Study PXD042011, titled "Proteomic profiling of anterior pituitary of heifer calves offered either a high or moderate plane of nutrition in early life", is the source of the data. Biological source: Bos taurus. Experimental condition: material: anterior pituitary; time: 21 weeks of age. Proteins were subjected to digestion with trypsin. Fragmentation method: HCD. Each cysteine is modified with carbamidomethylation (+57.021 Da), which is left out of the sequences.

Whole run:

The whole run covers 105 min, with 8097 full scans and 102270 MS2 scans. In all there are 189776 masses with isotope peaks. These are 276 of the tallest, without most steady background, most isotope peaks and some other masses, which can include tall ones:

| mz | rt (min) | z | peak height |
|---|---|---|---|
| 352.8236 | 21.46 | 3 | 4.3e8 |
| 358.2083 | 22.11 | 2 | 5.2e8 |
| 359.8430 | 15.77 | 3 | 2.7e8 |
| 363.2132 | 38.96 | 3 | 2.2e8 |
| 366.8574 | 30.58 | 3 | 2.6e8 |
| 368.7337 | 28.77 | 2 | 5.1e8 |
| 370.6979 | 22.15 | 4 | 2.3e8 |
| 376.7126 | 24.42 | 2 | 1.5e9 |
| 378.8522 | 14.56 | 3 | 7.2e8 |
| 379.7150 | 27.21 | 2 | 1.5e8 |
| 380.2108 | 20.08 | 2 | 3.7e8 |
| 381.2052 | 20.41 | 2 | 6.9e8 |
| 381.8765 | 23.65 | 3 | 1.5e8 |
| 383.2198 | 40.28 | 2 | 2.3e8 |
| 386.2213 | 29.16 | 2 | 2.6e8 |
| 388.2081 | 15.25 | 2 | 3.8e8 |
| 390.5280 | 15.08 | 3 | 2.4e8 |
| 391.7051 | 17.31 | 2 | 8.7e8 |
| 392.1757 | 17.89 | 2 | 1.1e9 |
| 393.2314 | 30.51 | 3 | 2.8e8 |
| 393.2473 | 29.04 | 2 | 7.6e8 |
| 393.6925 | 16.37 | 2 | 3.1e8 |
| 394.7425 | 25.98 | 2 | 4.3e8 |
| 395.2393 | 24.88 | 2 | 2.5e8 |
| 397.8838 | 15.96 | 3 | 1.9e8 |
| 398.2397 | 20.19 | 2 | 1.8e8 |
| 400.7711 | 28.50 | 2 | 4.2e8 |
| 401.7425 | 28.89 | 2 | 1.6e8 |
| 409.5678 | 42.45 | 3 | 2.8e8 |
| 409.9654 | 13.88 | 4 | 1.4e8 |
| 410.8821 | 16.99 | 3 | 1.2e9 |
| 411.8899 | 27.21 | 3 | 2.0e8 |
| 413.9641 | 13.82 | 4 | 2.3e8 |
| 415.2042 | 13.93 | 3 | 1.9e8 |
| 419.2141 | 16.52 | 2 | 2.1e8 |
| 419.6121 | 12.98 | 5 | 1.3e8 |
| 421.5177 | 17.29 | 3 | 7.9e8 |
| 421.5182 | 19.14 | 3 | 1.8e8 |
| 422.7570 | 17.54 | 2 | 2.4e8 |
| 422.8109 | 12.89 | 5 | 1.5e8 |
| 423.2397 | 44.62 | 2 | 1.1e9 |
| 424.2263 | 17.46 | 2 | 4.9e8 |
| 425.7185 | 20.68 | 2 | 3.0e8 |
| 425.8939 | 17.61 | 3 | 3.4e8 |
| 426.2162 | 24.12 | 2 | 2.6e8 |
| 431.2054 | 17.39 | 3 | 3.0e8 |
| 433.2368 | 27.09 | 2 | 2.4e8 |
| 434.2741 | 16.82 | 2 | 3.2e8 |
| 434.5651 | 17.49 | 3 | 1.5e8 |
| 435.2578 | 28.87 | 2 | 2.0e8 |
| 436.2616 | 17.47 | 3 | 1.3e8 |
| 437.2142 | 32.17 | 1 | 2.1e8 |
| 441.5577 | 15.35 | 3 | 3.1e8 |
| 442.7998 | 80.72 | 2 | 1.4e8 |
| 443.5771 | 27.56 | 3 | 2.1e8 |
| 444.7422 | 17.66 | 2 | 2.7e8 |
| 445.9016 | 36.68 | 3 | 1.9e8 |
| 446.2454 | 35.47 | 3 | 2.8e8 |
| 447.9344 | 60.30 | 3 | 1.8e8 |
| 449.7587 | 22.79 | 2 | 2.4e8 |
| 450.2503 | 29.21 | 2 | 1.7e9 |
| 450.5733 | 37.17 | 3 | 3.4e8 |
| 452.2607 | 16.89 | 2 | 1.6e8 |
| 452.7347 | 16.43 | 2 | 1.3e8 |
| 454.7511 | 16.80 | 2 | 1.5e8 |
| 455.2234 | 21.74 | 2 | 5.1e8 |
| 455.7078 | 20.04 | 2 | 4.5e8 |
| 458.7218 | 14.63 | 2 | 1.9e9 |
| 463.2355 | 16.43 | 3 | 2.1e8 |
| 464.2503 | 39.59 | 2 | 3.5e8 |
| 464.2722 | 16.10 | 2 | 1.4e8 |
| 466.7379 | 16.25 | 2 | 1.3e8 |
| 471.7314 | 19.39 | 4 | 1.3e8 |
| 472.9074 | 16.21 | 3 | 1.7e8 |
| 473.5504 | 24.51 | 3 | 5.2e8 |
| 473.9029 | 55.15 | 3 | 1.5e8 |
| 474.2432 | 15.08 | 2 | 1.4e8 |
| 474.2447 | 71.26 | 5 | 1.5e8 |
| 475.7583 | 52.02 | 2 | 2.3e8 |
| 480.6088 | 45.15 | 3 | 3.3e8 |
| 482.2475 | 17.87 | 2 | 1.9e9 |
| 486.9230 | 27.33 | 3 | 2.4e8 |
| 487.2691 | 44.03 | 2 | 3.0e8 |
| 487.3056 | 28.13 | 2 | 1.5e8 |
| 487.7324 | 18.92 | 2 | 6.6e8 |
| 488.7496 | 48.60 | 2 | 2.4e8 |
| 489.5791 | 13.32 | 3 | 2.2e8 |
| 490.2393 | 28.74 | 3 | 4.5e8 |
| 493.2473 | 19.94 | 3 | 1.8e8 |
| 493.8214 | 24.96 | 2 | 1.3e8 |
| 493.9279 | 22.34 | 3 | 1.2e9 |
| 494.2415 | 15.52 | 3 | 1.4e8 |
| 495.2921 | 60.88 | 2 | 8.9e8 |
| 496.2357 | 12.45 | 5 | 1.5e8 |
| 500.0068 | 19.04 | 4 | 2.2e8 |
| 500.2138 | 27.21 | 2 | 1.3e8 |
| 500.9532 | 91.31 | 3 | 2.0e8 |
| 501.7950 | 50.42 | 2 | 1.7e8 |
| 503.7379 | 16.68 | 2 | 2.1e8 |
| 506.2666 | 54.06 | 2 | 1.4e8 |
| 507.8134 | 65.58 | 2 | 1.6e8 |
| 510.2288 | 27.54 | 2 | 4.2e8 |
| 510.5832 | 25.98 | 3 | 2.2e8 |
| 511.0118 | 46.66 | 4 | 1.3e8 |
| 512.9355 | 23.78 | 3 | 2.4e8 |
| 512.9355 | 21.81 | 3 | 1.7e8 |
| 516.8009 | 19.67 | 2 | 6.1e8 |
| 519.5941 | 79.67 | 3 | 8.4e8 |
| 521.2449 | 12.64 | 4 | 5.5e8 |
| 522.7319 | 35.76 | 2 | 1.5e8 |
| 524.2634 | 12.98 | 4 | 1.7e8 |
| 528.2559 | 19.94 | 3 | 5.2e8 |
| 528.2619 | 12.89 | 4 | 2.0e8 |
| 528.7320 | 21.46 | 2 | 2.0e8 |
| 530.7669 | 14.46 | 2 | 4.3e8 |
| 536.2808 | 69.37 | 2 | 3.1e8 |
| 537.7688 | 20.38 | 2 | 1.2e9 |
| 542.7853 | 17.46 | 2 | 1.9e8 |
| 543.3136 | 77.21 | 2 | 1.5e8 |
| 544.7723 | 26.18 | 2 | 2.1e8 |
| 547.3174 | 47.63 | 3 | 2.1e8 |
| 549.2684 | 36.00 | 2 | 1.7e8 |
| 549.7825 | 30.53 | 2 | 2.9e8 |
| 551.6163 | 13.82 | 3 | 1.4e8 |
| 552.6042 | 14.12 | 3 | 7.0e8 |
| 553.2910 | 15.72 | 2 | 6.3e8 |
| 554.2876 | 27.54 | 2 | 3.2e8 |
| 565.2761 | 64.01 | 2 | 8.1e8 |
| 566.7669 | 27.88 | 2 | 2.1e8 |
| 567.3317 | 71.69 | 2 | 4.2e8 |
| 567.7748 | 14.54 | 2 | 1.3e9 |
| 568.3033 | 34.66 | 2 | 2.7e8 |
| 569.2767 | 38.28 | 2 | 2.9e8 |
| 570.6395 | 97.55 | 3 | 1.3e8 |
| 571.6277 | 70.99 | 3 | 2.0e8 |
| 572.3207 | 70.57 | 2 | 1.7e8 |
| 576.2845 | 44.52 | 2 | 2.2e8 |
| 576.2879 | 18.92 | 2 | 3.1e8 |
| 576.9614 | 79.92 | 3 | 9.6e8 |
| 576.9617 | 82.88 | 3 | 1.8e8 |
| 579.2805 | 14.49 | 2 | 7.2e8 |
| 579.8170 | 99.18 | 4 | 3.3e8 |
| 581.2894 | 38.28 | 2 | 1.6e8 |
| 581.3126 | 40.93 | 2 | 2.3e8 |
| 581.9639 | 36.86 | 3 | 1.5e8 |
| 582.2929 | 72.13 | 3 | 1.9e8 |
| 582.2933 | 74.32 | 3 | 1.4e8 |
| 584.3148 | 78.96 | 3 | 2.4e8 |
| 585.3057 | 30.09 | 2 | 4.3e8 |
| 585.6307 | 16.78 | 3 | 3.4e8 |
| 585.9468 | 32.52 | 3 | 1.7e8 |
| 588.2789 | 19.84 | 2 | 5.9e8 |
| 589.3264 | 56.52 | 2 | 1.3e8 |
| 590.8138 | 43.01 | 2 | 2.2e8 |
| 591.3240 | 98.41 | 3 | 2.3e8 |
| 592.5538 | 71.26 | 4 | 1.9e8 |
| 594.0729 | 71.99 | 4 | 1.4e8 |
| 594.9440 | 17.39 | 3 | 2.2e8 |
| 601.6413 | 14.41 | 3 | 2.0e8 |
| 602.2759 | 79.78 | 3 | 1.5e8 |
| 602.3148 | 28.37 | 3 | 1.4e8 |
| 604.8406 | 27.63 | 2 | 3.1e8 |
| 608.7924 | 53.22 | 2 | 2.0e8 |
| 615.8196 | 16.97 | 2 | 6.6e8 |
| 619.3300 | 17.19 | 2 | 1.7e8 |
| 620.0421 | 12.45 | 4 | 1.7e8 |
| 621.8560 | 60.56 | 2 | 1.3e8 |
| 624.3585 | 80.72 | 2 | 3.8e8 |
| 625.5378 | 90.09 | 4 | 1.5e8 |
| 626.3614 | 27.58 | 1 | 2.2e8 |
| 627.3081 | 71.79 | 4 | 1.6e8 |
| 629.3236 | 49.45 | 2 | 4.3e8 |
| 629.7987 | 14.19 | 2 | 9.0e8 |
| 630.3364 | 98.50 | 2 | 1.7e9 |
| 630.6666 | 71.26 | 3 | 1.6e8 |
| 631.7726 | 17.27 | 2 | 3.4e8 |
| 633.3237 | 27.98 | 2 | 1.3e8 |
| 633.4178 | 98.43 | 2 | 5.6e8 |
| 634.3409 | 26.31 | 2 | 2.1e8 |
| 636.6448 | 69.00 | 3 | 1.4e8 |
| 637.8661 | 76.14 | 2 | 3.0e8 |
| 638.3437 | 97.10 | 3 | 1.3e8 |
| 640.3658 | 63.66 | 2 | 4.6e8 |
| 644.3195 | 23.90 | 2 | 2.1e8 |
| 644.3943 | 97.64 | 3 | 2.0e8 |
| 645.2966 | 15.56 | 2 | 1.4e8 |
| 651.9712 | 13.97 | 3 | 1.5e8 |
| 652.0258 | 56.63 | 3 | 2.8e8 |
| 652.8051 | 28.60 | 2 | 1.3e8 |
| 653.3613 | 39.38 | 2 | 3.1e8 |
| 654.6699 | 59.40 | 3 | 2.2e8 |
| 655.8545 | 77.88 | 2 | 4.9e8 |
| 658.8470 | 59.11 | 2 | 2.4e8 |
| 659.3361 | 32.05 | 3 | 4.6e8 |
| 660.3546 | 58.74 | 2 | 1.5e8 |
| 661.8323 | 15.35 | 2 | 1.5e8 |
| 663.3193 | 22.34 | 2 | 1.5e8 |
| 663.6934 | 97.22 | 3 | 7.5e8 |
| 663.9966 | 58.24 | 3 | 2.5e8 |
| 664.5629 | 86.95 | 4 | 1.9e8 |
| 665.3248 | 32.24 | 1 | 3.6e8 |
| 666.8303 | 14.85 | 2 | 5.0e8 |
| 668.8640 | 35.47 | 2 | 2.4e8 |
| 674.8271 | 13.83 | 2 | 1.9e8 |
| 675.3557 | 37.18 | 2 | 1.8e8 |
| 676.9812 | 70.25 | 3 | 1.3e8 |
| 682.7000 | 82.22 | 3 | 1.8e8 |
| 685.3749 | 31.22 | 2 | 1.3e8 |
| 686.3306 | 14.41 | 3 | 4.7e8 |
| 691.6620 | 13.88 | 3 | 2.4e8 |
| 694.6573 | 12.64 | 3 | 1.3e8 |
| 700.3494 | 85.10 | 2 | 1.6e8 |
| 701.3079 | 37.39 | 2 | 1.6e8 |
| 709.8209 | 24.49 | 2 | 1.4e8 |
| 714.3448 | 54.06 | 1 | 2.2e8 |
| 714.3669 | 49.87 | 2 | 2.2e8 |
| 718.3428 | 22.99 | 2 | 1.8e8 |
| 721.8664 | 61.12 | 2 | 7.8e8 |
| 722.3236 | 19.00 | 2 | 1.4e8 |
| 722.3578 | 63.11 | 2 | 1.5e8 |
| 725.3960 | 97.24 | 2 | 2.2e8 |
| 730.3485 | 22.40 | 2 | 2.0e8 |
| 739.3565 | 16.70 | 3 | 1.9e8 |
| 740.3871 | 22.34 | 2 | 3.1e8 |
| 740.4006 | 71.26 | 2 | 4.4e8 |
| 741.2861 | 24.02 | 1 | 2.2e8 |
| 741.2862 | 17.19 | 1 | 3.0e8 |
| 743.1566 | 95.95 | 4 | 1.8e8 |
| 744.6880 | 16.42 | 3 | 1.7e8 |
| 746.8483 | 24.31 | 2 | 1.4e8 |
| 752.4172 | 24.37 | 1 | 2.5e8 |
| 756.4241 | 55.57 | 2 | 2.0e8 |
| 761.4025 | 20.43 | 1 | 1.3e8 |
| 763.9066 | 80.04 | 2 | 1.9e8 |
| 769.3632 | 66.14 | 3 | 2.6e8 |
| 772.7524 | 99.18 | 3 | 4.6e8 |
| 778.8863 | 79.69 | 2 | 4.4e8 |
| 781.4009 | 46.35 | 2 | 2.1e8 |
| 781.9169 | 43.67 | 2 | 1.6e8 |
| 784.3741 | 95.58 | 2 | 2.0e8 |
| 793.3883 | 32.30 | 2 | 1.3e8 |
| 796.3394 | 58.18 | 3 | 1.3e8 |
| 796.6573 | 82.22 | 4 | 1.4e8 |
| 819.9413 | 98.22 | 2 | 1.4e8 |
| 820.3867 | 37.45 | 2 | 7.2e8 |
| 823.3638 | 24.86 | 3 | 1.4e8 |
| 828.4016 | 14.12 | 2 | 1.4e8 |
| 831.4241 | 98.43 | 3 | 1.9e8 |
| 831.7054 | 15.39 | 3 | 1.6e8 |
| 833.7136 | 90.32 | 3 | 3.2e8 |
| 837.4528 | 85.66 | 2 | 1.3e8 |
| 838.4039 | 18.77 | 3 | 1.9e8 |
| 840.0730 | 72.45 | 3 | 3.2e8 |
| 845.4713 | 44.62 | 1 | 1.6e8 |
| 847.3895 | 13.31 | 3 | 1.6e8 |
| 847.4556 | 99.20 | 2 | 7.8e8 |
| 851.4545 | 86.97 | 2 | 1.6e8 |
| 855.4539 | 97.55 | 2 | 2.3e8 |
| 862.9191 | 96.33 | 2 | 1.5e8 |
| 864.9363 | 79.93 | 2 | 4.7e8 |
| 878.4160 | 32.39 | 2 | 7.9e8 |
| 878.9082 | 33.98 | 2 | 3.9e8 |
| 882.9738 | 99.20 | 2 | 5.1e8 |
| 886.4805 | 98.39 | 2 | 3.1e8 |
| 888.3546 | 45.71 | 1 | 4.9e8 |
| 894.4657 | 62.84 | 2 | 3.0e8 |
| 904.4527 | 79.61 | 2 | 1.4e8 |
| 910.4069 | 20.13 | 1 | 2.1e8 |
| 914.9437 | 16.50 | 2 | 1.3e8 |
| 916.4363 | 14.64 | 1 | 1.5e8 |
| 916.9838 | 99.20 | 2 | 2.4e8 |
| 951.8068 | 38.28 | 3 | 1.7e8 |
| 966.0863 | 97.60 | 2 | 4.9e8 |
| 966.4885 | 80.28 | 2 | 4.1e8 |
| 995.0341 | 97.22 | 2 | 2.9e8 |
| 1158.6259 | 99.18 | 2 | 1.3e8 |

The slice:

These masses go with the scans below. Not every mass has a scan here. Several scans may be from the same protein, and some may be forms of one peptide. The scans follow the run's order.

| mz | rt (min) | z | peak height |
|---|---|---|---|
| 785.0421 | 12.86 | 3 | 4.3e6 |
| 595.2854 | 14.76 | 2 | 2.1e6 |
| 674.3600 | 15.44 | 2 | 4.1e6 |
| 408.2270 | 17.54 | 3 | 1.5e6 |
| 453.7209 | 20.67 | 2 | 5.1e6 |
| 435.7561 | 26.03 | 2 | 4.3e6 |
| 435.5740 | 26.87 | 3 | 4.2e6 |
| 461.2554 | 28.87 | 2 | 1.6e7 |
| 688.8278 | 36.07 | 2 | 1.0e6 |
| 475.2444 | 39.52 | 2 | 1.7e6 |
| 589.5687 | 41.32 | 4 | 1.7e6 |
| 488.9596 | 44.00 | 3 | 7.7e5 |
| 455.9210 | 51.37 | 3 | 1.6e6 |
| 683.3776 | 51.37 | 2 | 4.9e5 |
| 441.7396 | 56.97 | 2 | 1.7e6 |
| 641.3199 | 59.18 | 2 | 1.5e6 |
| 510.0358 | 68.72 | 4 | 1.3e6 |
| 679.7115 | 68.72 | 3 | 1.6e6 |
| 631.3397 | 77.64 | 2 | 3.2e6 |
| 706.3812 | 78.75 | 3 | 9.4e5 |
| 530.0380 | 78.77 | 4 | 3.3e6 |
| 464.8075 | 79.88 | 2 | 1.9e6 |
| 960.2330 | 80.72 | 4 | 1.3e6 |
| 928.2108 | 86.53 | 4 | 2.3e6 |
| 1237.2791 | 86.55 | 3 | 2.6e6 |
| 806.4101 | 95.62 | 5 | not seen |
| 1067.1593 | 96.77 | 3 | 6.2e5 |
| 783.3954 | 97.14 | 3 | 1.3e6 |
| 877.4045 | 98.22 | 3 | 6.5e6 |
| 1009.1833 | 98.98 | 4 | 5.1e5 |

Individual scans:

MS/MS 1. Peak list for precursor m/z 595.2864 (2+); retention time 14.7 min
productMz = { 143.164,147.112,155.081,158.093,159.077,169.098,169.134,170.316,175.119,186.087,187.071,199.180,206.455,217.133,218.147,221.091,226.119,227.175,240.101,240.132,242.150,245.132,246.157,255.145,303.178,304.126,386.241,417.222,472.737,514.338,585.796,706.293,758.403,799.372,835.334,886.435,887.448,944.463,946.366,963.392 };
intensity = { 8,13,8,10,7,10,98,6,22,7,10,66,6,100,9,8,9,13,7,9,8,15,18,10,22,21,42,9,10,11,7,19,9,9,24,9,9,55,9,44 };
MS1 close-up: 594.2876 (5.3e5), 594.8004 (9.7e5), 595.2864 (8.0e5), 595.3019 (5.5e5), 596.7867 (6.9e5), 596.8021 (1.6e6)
Annotation: 199.180 is a2, 963.392 is y7, 835.334 is y6, 175.119 is y1, 303.178 is y2, 706.293 is y5, 227.175 is b2, 158.093 is y1-NH3, 417.222 is y3, 946.366 is y7-NH3
Leading candidate: LIQECENQR
Chance of being right: 99%

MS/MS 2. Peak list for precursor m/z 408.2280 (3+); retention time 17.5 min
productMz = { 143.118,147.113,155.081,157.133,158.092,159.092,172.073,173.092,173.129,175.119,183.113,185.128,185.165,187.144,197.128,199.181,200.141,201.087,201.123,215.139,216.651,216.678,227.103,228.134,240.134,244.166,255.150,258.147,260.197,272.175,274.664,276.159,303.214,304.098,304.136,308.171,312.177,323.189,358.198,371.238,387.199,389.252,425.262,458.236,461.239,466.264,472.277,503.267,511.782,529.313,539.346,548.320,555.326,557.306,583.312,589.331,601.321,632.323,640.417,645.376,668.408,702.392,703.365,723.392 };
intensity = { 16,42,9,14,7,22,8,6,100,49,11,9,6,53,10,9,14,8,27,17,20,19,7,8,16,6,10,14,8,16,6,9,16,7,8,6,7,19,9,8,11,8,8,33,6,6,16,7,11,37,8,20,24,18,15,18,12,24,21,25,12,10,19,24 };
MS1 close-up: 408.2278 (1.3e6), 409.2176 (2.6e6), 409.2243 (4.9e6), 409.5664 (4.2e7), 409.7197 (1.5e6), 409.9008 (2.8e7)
Annotation: 173.129 is a2, 175.119 is y1, 529.313 is y4, 201.123 is b2, 723.392 is y6, 159.092 is immonium W, 557.306 is b5, 303.214 is y2, 387.199 is b3, 183.113 is b2-H2O, 511.782 is y8++, 158.092 is y1-NH3, 503.267 is y8-NH3++, 308.171 is internal LGH
Leading candidate: TVWLGHPEKR
Chance of being right: 99%

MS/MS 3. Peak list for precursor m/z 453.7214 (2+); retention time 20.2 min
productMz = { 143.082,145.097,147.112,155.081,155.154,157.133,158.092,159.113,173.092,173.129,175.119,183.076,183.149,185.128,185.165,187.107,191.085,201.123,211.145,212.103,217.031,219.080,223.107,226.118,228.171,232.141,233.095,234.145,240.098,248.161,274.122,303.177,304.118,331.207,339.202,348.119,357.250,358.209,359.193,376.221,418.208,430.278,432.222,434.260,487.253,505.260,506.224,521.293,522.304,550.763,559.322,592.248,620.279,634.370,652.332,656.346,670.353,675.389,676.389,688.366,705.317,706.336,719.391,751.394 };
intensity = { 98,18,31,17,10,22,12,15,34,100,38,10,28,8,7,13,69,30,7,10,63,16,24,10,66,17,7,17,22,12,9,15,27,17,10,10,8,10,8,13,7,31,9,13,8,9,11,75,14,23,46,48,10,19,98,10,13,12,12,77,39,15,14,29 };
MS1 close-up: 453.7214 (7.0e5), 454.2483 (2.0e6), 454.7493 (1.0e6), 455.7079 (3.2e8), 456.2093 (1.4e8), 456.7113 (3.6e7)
Annotation: 688.366 is y6, 191.085 is a2, 559.322 is y5, 175.119 is y1, 430.278 is y4, 331.207 is y3, 232.141 is y2, 219.080 is b2, 670.353 is y6-H2O, 158.092 is y1-NH3, 348.119 is b3
Leading candidate: SMEEVVGR
Chance of being right: 99%

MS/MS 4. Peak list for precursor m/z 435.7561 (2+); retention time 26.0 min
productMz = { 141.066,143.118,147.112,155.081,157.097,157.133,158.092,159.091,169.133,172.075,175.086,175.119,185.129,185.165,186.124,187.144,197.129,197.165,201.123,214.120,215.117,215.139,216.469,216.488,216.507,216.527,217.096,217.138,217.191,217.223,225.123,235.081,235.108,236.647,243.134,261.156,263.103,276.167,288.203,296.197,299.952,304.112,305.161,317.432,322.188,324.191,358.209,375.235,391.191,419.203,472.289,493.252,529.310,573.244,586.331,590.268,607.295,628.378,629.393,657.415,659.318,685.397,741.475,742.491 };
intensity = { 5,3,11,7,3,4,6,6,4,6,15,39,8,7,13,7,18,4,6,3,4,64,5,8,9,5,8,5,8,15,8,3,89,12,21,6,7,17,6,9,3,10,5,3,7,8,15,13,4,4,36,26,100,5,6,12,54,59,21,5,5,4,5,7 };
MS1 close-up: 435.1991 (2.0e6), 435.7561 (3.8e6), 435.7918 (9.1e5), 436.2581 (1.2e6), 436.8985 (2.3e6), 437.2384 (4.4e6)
Annotation: 529.310 is y5, 215.139 is a2, 628.378 is y6, 175.119 is y1, 472.289 is y4, 243.134 is b2, 197.129 is internal PV, 276.167 is y2, 358.209 is y3-NH3, 375.235 is y3, 236.647 is y4++, 324.191 is b3-H2O, 225.123 is b2-H2O, 155.081 is internal GP, 201.123 is internal VT, 158.092 is y1-NH3, 169.133 is internal PV-CO, 157.097 is internal VG
Leading candidate: ELVGPVTR
Chance of being right: 99%

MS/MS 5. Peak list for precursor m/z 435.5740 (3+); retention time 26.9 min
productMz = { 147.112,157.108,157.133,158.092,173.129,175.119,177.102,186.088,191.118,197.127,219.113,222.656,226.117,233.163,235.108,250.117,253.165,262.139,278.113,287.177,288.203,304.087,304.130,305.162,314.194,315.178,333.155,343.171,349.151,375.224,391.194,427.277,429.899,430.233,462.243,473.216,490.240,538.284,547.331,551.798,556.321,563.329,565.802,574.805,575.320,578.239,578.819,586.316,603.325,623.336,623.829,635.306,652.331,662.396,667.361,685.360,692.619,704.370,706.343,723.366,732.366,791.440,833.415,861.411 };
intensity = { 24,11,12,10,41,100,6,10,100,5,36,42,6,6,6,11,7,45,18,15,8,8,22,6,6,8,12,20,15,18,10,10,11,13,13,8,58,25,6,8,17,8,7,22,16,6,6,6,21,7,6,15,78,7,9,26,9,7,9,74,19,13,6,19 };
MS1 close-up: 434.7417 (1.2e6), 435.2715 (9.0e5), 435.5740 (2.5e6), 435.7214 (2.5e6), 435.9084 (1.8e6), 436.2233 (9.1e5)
Annotation: 175.119 is y1, 490.240 is b4, 222.656 is y3++, 685.360 is y5-NH3, 574.805 is y9++, 603.325 is b5, 343.171 is b3, 732.366 is b6, 861.411 is b7, 556.321 is y4-NH3, 287.177 is y4++, 430.233 is p-NH3+++ isotope, 462.243 is a4, 429.899 is p-NH3+++, 157.108 is y1-H2O, 427.277 is y3-NH3, 158.092 is y1-NH3, 473.216 is b4-NH3, 315.178 is a3, 704.370 is a6, 565.802 is b9++, 833.415 is a7, 314.194 is y2-NH3
Leading candidate: RGEFIEEIRR
Chance of being right: 99%
Likely also present: FANYIDK (2+), giving 147.112 is y1, 219.113 is b2, 262.139 is y2, 333.155 is b3, 375.224 is y3, 538.284 is y4, 652.331 is y5, 723.366 is y6

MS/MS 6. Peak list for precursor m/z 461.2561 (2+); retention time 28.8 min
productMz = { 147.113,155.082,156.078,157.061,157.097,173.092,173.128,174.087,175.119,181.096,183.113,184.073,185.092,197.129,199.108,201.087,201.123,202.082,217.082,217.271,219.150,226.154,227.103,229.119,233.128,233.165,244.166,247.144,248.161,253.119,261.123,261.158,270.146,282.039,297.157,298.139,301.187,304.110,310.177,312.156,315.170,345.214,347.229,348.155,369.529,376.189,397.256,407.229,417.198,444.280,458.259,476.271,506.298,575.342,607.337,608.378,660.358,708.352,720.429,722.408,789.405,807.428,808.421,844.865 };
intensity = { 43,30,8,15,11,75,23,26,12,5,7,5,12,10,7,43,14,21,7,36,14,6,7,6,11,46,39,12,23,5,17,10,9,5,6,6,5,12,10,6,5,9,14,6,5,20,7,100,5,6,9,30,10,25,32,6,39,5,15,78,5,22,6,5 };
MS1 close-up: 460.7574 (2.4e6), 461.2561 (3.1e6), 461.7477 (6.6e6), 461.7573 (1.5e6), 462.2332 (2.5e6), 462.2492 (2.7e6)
Annotation: 407.229 is y3, 147.113 is y1, 607.337 is y5, 174.087 is a2, 202.082 is b2, 720.429 is y6, 310.177 is y2, 506.298 is y4, 297.157 is b3-H2O, 298.139 is b3-NH3, 184.073 is b2-H2O, 315.170 is b3
Leading candidate: NSITVPYK
Chance of being right: 99%

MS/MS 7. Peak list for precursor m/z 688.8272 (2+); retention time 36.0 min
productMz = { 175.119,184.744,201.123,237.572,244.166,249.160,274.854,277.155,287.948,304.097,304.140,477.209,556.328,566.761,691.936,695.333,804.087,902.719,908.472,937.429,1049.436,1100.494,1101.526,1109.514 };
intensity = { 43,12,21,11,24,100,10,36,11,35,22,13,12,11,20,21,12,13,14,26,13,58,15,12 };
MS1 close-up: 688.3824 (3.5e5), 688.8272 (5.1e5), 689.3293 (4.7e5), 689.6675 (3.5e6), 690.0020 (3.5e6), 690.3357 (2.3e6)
Annotation: 249.160 is a2, 1100.494 is y8, 175.119 is y1, 277.155 is b2, 937.429 is y7, 695.333 is y5
Leading candidate: YIYNQEEYVR
Chance of being right: 90%

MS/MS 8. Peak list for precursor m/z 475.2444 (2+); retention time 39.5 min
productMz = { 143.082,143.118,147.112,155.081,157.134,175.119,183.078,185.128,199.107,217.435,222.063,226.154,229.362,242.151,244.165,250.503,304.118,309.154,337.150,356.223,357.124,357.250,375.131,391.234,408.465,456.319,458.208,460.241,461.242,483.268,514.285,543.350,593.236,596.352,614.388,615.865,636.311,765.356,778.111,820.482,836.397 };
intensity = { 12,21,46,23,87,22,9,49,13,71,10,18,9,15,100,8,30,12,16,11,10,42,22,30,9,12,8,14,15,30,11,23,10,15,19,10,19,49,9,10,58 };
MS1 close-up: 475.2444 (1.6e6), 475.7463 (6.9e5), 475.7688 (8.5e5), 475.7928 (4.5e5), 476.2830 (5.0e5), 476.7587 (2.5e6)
Annotation: 244.165 is y2, 157.134 is a2, 836.397 is y7, 185.128 is b2, 765.356 is y6, 147.112 is y1, 391.234 is y3, 375.131 is internal ENM, 636.311 is y5, 226.154 is y2-H2O, 357.124 is internal ENM-H2O
Leading candidate: LAENMFPK
Chance of being right: 99%

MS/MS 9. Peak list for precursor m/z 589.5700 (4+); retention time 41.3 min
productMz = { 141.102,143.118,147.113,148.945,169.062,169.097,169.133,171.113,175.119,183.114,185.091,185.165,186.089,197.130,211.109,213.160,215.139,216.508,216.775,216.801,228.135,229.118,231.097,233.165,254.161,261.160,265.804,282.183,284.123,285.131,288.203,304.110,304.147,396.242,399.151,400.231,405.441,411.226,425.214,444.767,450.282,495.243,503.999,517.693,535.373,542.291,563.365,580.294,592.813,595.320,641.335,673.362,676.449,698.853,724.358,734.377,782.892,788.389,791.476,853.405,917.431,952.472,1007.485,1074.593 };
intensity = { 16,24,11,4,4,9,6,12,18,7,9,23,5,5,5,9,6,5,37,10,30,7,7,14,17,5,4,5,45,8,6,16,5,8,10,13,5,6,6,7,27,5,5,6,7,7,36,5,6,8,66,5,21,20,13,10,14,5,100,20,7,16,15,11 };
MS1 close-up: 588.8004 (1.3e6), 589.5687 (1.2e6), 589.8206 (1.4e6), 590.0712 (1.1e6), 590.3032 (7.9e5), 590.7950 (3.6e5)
Annotation: 791.476 is b7, 641.335 is y12++, 284.123 is internal DPA, 563.365 is b5, 228.135 is internal VAG, 450.282 is b4, 143.118 is internal VA-CO, 185.165 is internal VI-CO, 676.449 is b6, 698.853 is y13++, 175.119 is y1, 254.161 is b2, 141.102 is internal PA-CO, 782.892 is y15++, 400.231 is y3, 171.113 is internal VA, 1074.593 is b10, 399.151 is internal DPAD, 169.097 is internal PA, 213.160 is internal VI, 396.242 is b7++, 535.373 is a5, 229.118 is internal LD, 444.767 is b8++, 542.291 is y10++, 592.813 is y11++, 169.133 is internal PV-CO, 282.183 is b5++, 197.130 is internal PV
Leading candidate: PRPVILDPADPTGNVAGREPQR
Chance of being right: 99%

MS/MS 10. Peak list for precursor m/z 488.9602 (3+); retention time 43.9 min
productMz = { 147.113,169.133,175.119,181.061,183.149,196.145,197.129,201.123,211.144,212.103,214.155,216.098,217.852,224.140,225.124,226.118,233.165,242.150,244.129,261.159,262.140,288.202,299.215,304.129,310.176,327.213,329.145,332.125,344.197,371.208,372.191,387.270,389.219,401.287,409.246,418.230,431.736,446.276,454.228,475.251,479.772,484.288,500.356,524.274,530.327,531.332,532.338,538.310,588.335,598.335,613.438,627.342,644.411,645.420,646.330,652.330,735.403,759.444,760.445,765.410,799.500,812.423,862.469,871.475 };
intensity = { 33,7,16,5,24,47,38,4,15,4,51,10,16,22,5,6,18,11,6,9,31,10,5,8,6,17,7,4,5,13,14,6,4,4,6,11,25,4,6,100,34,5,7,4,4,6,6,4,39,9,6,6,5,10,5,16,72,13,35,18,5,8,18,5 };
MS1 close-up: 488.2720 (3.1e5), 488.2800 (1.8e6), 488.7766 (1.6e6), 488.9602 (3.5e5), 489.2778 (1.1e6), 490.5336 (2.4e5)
Annotation: 327.213 is b3, 175.119 is y1, 288.202 is y2, 500.356 is y4, 613.438 is y5, 387.270 is y3, 299.215 is a3, 799.500 is y7, 538.310 is b5
Leading candidate: RAVPNQGEILVIR
Chance of being right: 90%

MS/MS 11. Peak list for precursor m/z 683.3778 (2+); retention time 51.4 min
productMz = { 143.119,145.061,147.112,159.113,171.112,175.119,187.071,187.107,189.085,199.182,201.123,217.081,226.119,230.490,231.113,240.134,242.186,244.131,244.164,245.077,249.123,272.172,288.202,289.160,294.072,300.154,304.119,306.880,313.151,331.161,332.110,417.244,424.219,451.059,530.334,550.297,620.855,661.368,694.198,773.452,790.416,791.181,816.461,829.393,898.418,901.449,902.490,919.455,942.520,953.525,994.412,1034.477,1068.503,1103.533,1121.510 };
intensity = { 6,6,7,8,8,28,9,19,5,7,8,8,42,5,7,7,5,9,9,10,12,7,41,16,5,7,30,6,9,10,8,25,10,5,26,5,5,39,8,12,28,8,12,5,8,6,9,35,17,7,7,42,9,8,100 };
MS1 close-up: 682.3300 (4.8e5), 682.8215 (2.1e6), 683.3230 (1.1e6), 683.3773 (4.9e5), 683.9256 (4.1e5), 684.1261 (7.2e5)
Annotation: 175.119 is y1, 289.160 is y2, 816.461 is y7, 187.071 is b2, 300.154 is b3, 953.525 is y8, 550.297 is b5
Leading candidate: EGIIHSLIVDNR
Chance of being right: 90%
Likely also present: GSVSDEEMLELR (2+), giving 145.061 is b2, 244.131 is b3, 288.202 is y2, 331.161 is b4, 417.244 is y3, 661.368 is y5, 790.416 is y6, 919.455 is y7, 1034.477 is y8, 1121.510 is y9

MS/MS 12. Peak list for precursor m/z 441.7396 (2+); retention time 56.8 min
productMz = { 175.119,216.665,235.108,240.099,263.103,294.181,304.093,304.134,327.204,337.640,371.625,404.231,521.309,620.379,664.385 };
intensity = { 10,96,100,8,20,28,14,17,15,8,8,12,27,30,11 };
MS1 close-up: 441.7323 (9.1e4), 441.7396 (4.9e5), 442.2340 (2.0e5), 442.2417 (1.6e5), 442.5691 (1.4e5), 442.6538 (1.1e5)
Annotation: 235.108 is a2, 620.379 is y5, 294.181 is y2, 521.309 is y4, 263.103 is b2, 327.204 is internal VVQ, 404.231 is y3-H2O
Leading candidate: DFVVQFK
Chance of being right: 95%

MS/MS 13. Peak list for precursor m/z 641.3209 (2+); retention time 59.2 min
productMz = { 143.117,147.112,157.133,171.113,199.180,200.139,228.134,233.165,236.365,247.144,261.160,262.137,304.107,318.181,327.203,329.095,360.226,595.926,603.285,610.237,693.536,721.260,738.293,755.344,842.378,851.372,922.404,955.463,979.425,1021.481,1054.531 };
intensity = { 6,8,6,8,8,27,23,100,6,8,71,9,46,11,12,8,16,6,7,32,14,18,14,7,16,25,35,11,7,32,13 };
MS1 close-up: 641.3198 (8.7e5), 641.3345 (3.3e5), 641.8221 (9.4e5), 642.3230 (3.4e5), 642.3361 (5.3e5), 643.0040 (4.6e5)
Annotation: 233.165 is a2, 261.160 is b2, 922.404 is y8, 1021.481 is y9, 610.237 is y5, 851.372 is y7, 721.260 is y6-NH3, 360.226 is b3, 738.293 is y6, 318.181 is internal FVA, 262.137 is y2, 247.144 is internal FV, 147.112 is y1, 171.113 is internal VA, 143.117 is internal VA-CO
Leading candidate: LFVALQGCMDK
Chance of being right: 99%
Likely also present: NIVLSGGSTMFR (2+), giving 228.134 is b2, 327.203 is b3, 755.344 is y7, 842.378 is y8, 955.463 is y9, 1054.531 is y10

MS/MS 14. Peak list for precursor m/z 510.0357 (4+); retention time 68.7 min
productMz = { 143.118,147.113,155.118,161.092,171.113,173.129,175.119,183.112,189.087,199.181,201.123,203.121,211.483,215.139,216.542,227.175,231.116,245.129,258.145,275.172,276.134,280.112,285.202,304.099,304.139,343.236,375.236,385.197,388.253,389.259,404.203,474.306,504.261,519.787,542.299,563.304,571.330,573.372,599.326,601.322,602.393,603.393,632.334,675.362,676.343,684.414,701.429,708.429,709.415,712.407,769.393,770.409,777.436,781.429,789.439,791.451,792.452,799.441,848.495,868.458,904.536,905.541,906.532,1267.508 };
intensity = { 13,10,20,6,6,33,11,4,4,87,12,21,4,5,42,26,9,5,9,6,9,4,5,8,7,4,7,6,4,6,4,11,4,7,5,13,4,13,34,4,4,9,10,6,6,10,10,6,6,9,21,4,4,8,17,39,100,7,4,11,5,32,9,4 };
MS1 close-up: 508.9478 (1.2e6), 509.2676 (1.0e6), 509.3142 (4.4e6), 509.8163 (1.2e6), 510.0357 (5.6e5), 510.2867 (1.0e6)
Annotation: 599.326 is b7, 769.393 is y6, 563.304 is y10++, 175.119 is y1, 868.458 is y7, 632.334 is y5, 684.414 is a8, 712.407 is b8, 781.429 is b9-H2O, 799.441 is b9, 519.787 is y9++, 375.236 is y3, 385.197 is y6++, 245.129 is y2-NH3, 542.299 is b6, 571.330 is a7
Leading candidate: RAGLGSGLSLSGIVHQELSR
Chance of being right: 99%

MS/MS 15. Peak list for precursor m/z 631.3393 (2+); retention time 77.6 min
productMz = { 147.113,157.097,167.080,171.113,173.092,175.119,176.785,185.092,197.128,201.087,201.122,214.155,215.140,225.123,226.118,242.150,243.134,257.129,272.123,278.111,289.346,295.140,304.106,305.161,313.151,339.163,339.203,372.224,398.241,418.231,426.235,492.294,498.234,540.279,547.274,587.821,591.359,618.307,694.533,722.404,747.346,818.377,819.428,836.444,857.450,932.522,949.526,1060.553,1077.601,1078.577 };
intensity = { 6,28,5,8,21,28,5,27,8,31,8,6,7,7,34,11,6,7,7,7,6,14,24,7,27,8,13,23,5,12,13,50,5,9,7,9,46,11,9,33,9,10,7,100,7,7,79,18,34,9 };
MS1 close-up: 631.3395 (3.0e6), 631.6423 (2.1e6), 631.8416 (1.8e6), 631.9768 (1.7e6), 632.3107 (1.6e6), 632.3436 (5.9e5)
Annotation: 836.444 is y7, 949.526 is y8, 492.294 is y4, 591.359 is y5, 226.118 is internal PQ, 1077.601 is y9, 722.404 is y6, 157.097 is a2, 175.119 is y1, 313.151 is b3, 185.092 is b2, 1060.553 is y9-NH3, 295.140 is b3-H2O, 339.203 is internal PQL, 426.235 is b4, 242.150 is internal QL, 587.821 is y10++, 540.279 is b5, 171.113 is internal GL, 819.428 is y7-NH3, 305.161 is y2-NH3, 214.155 is internal QL-CO, 398.241 is a4, 167.080 is b2-H2O
Leading candidate: SPQLNMVGLFR
Chance of being right: 99%

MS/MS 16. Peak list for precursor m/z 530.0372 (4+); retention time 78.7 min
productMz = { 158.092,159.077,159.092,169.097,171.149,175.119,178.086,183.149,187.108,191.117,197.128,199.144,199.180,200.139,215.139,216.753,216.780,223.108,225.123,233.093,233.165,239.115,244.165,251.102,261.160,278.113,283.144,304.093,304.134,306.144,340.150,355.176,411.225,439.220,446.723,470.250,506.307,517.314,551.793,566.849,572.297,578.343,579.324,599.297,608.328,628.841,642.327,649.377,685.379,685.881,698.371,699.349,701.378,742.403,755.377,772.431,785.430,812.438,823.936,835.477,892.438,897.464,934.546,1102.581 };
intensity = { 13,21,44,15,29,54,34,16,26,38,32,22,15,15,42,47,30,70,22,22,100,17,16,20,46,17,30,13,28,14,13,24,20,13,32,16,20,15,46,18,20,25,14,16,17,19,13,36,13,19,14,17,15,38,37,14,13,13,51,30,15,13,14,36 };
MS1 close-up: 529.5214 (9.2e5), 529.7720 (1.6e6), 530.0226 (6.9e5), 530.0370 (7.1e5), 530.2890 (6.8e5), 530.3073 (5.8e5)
Annotation: 233.165 is a2, 175.119 is y1, 551.793 is y10++, 261.160 is b2, 159.092 is immonium W, 755.377 is y7, 1102.581 is y10, 446.723 is y8++, 355.176 is internal PAW, 608.328 is y11++, 599.297 is y5, 470.250 is y4, 892.438 is y8, 701.378 is y12++, 698.371 is y6, 785.430 is y14++, 158.092 is y1-NH3
Leading candidate: LFLSSPAWLPLHGVEHSAR
Chance of being right: 99%

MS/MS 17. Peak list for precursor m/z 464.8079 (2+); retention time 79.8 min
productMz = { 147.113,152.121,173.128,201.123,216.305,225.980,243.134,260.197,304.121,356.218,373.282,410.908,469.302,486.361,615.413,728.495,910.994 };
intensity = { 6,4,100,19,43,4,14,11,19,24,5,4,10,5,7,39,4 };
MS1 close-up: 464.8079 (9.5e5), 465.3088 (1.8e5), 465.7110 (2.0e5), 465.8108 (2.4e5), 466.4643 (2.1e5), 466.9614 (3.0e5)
Annotation: 173.128 is a2, 728.495 is y6, 356.218 is internal LEL, 201.123 is b2, 243.134 is internal LE, 260.197 is y2, 469.302 is internal LELI, 615.413 is y5, 147.113 is y1, 373.282 is y3, 486.361 is y4
Leading candidate: TVLELILK
Chance of being right: 99%

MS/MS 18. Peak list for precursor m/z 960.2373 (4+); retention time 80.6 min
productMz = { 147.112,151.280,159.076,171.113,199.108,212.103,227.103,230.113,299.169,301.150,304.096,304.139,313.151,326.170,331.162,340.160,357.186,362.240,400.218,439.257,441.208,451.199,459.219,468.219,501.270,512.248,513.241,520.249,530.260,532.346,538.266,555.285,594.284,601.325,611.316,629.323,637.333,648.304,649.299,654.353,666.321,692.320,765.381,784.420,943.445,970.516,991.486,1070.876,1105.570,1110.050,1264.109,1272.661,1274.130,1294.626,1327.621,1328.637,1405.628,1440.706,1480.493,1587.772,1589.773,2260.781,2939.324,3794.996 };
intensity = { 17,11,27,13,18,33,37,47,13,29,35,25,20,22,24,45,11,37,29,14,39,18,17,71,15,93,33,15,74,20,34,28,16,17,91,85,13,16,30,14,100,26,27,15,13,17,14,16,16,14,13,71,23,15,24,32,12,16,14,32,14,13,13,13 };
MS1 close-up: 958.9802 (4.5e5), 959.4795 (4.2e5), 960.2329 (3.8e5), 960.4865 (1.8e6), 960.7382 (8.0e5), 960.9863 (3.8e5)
Annotation: 666.321 is internal PTPNQQ, 512.248 is b6-H2O, 611.316 is b7-H2O, 629.323 is b7, 530.260 is b6, 1272.661 is y21++, 468.219 is internal PNQQ, 230.113 is b3, 340.160 is internal PNQ, 441.208 is b5-H2O, 227.103 is internal PE, 362.240 is y3, 212.103 is b3-H2O, 1587.772 is y13, 301.150 is internal ATQ, 400.218 is internal TQAV, 159.076 is b2, 331.162 is b4, 1327.621 is y11, 326.170 is internal PEV, 532.346 is y5, 313.151 is b4-H2O, 199.108 is internal PT, 601.325 is a7, 459.219 is b5, 147.112 is y1, 970.516 is y8, 1440.706 is y12, 784.420 is y7, 1294.626 is b13, 439.257 is internal PEVL, 1110.050 is y18++, 299.169 is internal QAV, 171.113 is internal AV, 1264.109 is y21-NH3++
Leading candidate: SAATQAVPTPNQQPEVLYNQIFINNEWHDAVSKK
Chance of being right: 90%

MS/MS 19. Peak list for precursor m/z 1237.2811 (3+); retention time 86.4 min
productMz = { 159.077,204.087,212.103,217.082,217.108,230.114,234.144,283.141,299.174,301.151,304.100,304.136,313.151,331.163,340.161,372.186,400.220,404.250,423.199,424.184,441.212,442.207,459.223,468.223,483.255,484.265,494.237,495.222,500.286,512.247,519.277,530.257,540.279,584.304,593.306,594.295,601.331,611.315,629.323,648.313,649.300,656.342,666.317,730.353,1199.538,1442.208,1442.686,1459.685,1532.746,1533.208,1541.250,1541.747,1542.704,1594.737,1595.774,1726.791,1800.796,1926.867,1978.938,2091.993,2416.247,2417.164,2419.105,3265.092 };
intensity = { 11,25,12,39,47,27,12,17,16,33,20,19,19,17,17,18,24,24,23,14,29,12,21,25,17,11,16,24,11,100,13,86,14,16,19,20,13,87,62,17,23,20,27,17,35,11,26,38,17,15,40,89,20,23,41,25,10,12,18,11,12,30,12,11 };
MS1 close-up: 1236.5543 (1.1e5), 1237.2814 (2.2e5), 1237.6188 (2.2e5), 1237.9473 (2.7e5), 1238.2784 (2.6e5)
Relative to scan 18, the neutral mass is about 128.10 Da lighter. The peaks in common include scan 18's b2, b3, b4, b5, b6 and b7. Shifted by that mass: that scan's y3 to 234.144 (y2 here), y5 to 404.250 (y4 here), y11 to 1199.538 (y10 here), y13 to 1459.685 (y12 here).
Annotation: 512.247 is b6-H2O, 1541.747 is y26++ isotope, 611.315 is b7-H2O, 530.257 is b6, 629.323 is b7, 1541.250 is y26++, 1459.685 is y12, 1199.538 is y10, 301.151 is internal ATQ, 441.212 is b5-H2O, 230.114 is b3, 666.317 is internal PTPNQQ, 1442.686 is y12-NH3, 468.223 is internal PNQQ, 400.220 is internal TQAV, 404.250 is y4, 423.199 is internal HDAV, 459.223 is b5, 656.342 is y6, 313.151 is b4-H2O, 372.186 is internal AATQ, 1532.746 is y26-NH3++, 283.141 is internal ATQ-H2O, 340.161 is internal PNQ, 331.163 is b4, 730.353 is y12++, 648.313 is y11-NH3++, 299.174 is internal QAV, 519.277 is y5, 601.331 is a7, 234.144 is y2, 212.103 is b3-H2O, 1442.208 is y24++, 159.077 is b2
Leading candidate: SAATQAVPTPNQQPEVLYNQIFINNEWHDAVSK
Chance of being right: 90%

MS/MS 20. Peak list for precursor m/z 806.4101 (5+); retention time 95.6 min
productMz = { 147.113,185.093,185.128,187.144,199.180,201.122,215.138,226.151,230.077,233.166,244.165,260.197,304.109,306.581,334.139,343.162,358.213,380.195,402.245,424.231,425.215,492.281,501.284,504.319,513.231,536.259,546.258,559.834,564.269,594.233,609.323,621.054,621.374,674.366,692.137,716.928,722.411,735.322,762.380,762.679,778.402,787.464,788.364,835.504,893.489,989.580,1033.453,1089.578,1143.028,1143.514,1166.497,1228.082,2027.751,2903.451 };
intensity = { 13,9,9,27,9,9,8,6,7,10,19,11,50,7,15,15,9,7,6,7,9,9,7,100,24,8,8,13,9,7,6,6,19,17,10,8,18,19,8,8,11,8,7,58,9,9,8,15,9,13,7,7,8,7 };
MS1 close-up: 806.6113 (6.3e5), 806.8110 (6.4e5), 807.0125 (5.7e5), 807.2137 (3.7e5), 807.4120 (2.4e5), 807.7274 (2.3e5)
Annotation: 504.319 is y4, 835.504 is b7, 187.144 is a2, 513.231 is internal PSVND, 722.411 is b6, 674.366 is b12++, 343.162 is internal NDI, 147.113 is y1, 559.834 is b10++, 260.197 is y2, 1143.028 is y19++, 358.213 is internal PFL, 215.138 is b2, 1228.082 is y21++, 380.195 is internal HEL
Leading candidate: TIKHELLPSVNDIIAVGPEHFYATNDHYFSDPFLK
Chance of being right: 90%

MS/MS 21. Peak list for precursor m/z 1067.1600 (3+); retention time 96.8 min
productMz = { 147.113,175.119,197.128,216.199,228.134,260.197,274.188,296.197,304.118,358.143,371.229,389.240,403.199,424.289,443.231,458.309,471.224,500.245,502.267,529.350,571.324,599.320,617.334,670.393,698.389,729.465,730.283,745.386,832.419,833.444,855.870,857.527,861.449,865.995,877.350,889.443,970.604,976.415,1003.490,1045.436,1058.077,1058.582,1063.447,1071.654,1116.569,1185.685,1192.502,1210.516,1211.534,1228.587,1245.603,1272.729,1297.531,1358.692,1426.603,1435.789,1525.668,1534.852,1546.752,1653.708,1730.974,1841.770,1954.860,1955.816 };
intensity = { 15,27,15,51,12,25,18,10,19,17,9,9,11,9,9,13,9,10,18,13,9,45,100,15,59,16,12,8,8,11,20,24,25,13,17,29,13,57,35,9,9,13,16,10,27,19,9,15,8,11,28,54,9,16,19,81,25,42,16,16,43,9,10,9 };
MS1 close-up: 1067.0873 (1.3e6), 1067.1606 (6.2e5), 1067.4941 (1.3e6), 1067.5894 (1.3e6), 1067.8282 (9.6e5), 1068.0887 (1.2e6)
Annotation: 617.334 is y5, 976.415 is b9, 599.320 is y5-H2O, 1003.490 is y9, 889.443 is y8, 1245.603 is y11, 1116.569 is y10, 260.197 is y2, 1525.668 is b14, 855.870 is b16++, 1426.603 is b13, 502.267 is y4-H2O, 358.143 is internal PME, 877.350 is b8, 1358.692 is y12, 1063.447 is b10, 1653.708 is b15, 1546.752 is y14, 1210.516 is b11, 147.113 is y1, 730.283 is b7, 228.134 is internal VQ, 1228.587 is y11-NH3, 1954.860 is b18, 471.224 is internal PMEI, 371.229 is y3-H2O, 1841.770 is b17, 389.240 is y3, 1045.436 is b10-H2O, 1297.531 is b12, 1192.502 is b11-H2O, 832.419 is y7, 745.386 is y6
Leading candidate: HGFESGDFVSFSEVQGMIELNGSQPMEIK
Chance of being right: 99%

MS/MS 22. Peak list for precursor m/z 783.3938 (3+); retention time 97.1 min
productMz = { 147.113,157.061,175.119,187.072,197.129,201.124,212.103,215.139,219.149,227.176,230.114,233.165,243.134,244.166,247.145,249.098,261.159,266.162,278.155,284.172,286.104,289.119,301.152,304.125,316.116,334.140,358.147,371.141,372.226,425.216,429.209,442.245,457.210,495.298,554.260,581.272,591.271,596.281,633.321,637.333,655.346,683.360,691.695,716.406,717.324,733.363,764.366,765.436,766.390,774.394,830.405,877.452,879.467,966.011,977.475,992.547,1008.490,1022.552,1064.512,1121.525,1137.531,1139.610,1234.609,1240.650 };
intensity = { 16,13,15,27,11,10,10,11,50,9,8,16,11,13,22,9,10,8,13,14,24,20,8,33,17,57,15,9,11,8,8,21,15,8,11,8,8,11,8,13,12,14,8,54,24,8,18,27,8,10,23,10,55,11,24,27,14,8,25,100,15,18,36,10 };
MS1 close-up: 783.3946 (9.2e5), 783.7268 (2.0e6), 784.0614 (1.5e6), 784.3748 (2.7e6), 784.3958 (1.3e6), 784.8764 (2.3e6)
Annotation: 879.467 is y7, 716.406 is y6, 219.149 is a2, 992.547 is y8, 247.145 is b2, 1139.610 is y9, 147.113 is y1, 358.147 is internal PME, 457.210 is internal PMEV, 212.103 is internal GAT-H2O, 1240.650 is y10, 230.114 is internal GAT, 301.152 is internal TAQ, 591.271 is b6-H2O
Leading candidate: FVSGSMAGATAQTFIYPMEVLK
Chance of being right: 90%
Likely also present: DAFLGSFLYEYSR (2+), giving 175.119 is y1, 187.072 is b2, 334.140 is b3, 425.216 is y3, 554.260 is y4, 717.324 is y5, 830.405 is y6, 977.475 is y7, 1064.512 is y8, 1121.525 is y9, 1234.609 is y10

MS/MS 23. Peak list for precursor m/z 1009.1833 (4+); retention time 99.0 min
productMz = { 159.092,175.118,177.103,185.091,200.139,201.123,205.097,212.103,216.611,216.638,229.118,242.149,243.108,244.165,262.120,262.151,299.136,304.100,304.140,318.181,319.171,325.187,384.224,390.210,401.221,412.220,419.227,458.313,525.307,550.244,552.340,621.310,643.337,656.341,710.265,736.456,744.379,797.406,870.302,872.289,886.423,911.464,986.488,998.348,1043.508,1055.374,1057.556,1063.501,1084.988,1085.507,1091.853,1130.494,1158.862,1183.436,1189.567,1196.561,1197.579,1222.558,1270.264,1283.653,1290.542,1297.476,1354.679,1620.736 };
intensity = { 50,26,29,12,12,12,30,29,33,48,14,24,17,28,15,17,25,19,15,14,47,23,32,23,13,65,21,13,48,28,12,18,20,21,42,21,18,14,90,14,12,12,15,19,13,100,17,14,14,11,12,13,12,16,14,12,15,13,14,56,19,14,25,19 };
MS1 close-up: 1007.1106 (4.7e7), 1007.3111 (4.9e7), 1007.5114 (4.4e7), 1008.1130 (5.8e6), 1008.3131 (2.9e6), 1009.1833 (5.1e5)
Annotation: 1055.374 is y9, 870.302 is y7, 412.220 is b4, 159.092 is immonium W, 525.307 is b5, 319.171 is y3, 710.265 is y6, 384.224 is a4, 212.103 is internal PN, 550.244 is y5, 175.118 is y1, 299.136 is b3, 390.210 is y4, 325.187 is internal PNI, 656.341 is b6, 998.348 is y8, 1290.542 is b12, 262.151 is y2, 243.108 is internal NQ, 1183.436 is y10, 262.120 is internal FN, 1297.476 is y11, 229.118 is internal VE, 201.123 is internal VE-CO, 185.091 is b2
Leading candidate: SPNIIMSDADMDWAVEQAHFALFFNQGQCCCAGSR
Chance of being right: 99%

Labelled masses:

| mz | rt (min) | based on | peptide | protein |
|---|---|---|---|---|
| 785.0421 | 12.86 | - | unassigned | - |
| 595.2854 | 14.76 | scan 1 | LIQECENQR | OAS1X |
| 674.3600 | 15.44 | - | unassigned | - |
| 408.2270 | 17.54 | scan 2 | TVWLGHPEKR | ATP9A |
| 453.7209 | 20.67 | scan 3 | SMEEVVGR | ALDH2 |
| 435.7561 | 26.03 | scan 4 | ELVGPVTR | ACADVL |
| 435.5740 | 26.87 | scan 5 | RGEFIEEIRR | OAS1X |
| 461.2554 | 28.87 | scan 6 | NSITVPYK | PURA |
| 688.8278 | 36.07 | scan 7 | YIYNQEEYVR | MHC class II antigen (Q56JZ6) |
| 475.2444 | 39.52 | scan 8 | LAENMFPK | ARMCX3 |
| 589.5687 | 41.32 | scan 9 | PRPVILDPADPTGNVAGREPQR | OAS1X |
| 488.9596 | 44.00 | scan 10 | RAVPNQGEILVIR | DNM2 |
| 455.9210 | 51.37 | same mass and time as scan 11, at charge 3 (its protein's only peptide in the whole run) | EGIIHSLIVDNR | FAIM (rests on one peptide) |
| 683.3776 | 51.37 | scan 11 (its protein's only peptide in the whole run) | EGIIHSLIVDNR | FAIM (rests on one peptide) |
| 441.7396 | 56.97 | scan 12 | DFVVQFK | a variant or close relative of MHC class II antigen (Q56JZ6) |
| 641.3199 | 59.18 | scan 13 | LFVALQGCMDK | ACADVL |
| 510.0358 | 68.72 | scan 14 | RAGLGSGLSLSGIVHQELSR | ACADVL |
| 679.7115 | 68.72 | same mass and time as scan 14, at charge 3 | RAGLGSGLSLSGIVHQELSR | ACADVL |
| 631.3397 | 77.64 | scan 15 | SPQLNMVGLFR | SLC25A24 |
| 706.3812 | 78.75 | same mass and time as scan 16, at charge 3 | LFLSSPAWLPLHGVEHSAR | SKIC2 |
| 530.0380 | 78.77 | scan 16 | LFLSSPAWLPLHGVEHSAR | SKIC2 |
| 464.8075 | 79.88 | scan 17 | TVLELILK | OAS1X |
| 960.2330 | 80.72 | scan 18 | SAATQAVPTPNQQPEVLYNQIFINNEWHDAVSKK | ALDH2 |
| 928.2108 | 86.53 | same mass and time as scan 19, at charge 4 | SAATQAVPTPNQQPEVLYNQIFINNEWHDAVSK | ALDH2 |
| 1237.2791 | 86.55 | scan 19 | SAATQAVPTPNQQPEVLYNQIFINNEWHDAVSK | ALDH2 |
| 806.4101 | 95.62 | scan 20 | TIKHELLPSVNDIIAVGPEHFYATNDHYFSDPFLK | PON2 |
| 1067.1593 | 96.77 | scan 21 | HGFESGDFVSFSEVQGMIELNGSQPMEIK | UBA1 |
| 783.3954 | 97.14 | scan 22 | FVSGSMAGATAQTFIYPMEVLK | SLC25A24 |
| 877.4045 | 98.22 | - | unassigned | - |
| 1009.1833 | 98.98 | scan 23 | SPNIIMSDADMDWAVEQAHFALFFNQGQCCCAGSR | ALDH2 |

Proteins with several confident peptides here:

- Scans 1, 5, 9 and 17: 4 peptides of 2'-5' oligoadenylate synthase (OAS1X, F1N009). These scans cover residues 93-102, 171-179, 256-263 and 293-314 of its 383 residues.
- Scans 3, 18, 19 and 23: 4 peptides of Aldehyde dehydrogenase, mitochondrial (ALDH2, P20000). These scans cover residues 22-55, 293-327 and 432-439 of its 520 residues.
- Scans 4, 13 and 14: 3 peptides of Very long-chain specific acyl-CoA dehydrogenase, mitochondrial (ACADVL, P48818). These scans cover residues 104-111, 470-480 and 512-531 of its 655 residues.
- Scans 7 and 12: 2 peptides of MHC class II antigen (Q56JZ6) or of its close relatives.
- Scans 15 and 22: 2 peptides of Mitochondrial adenyl nucleotide antiporter SLC25A24 (SLC25A24, A5PJZ1). These scans cover residues 292-313 and 422-432 of its 477 residues.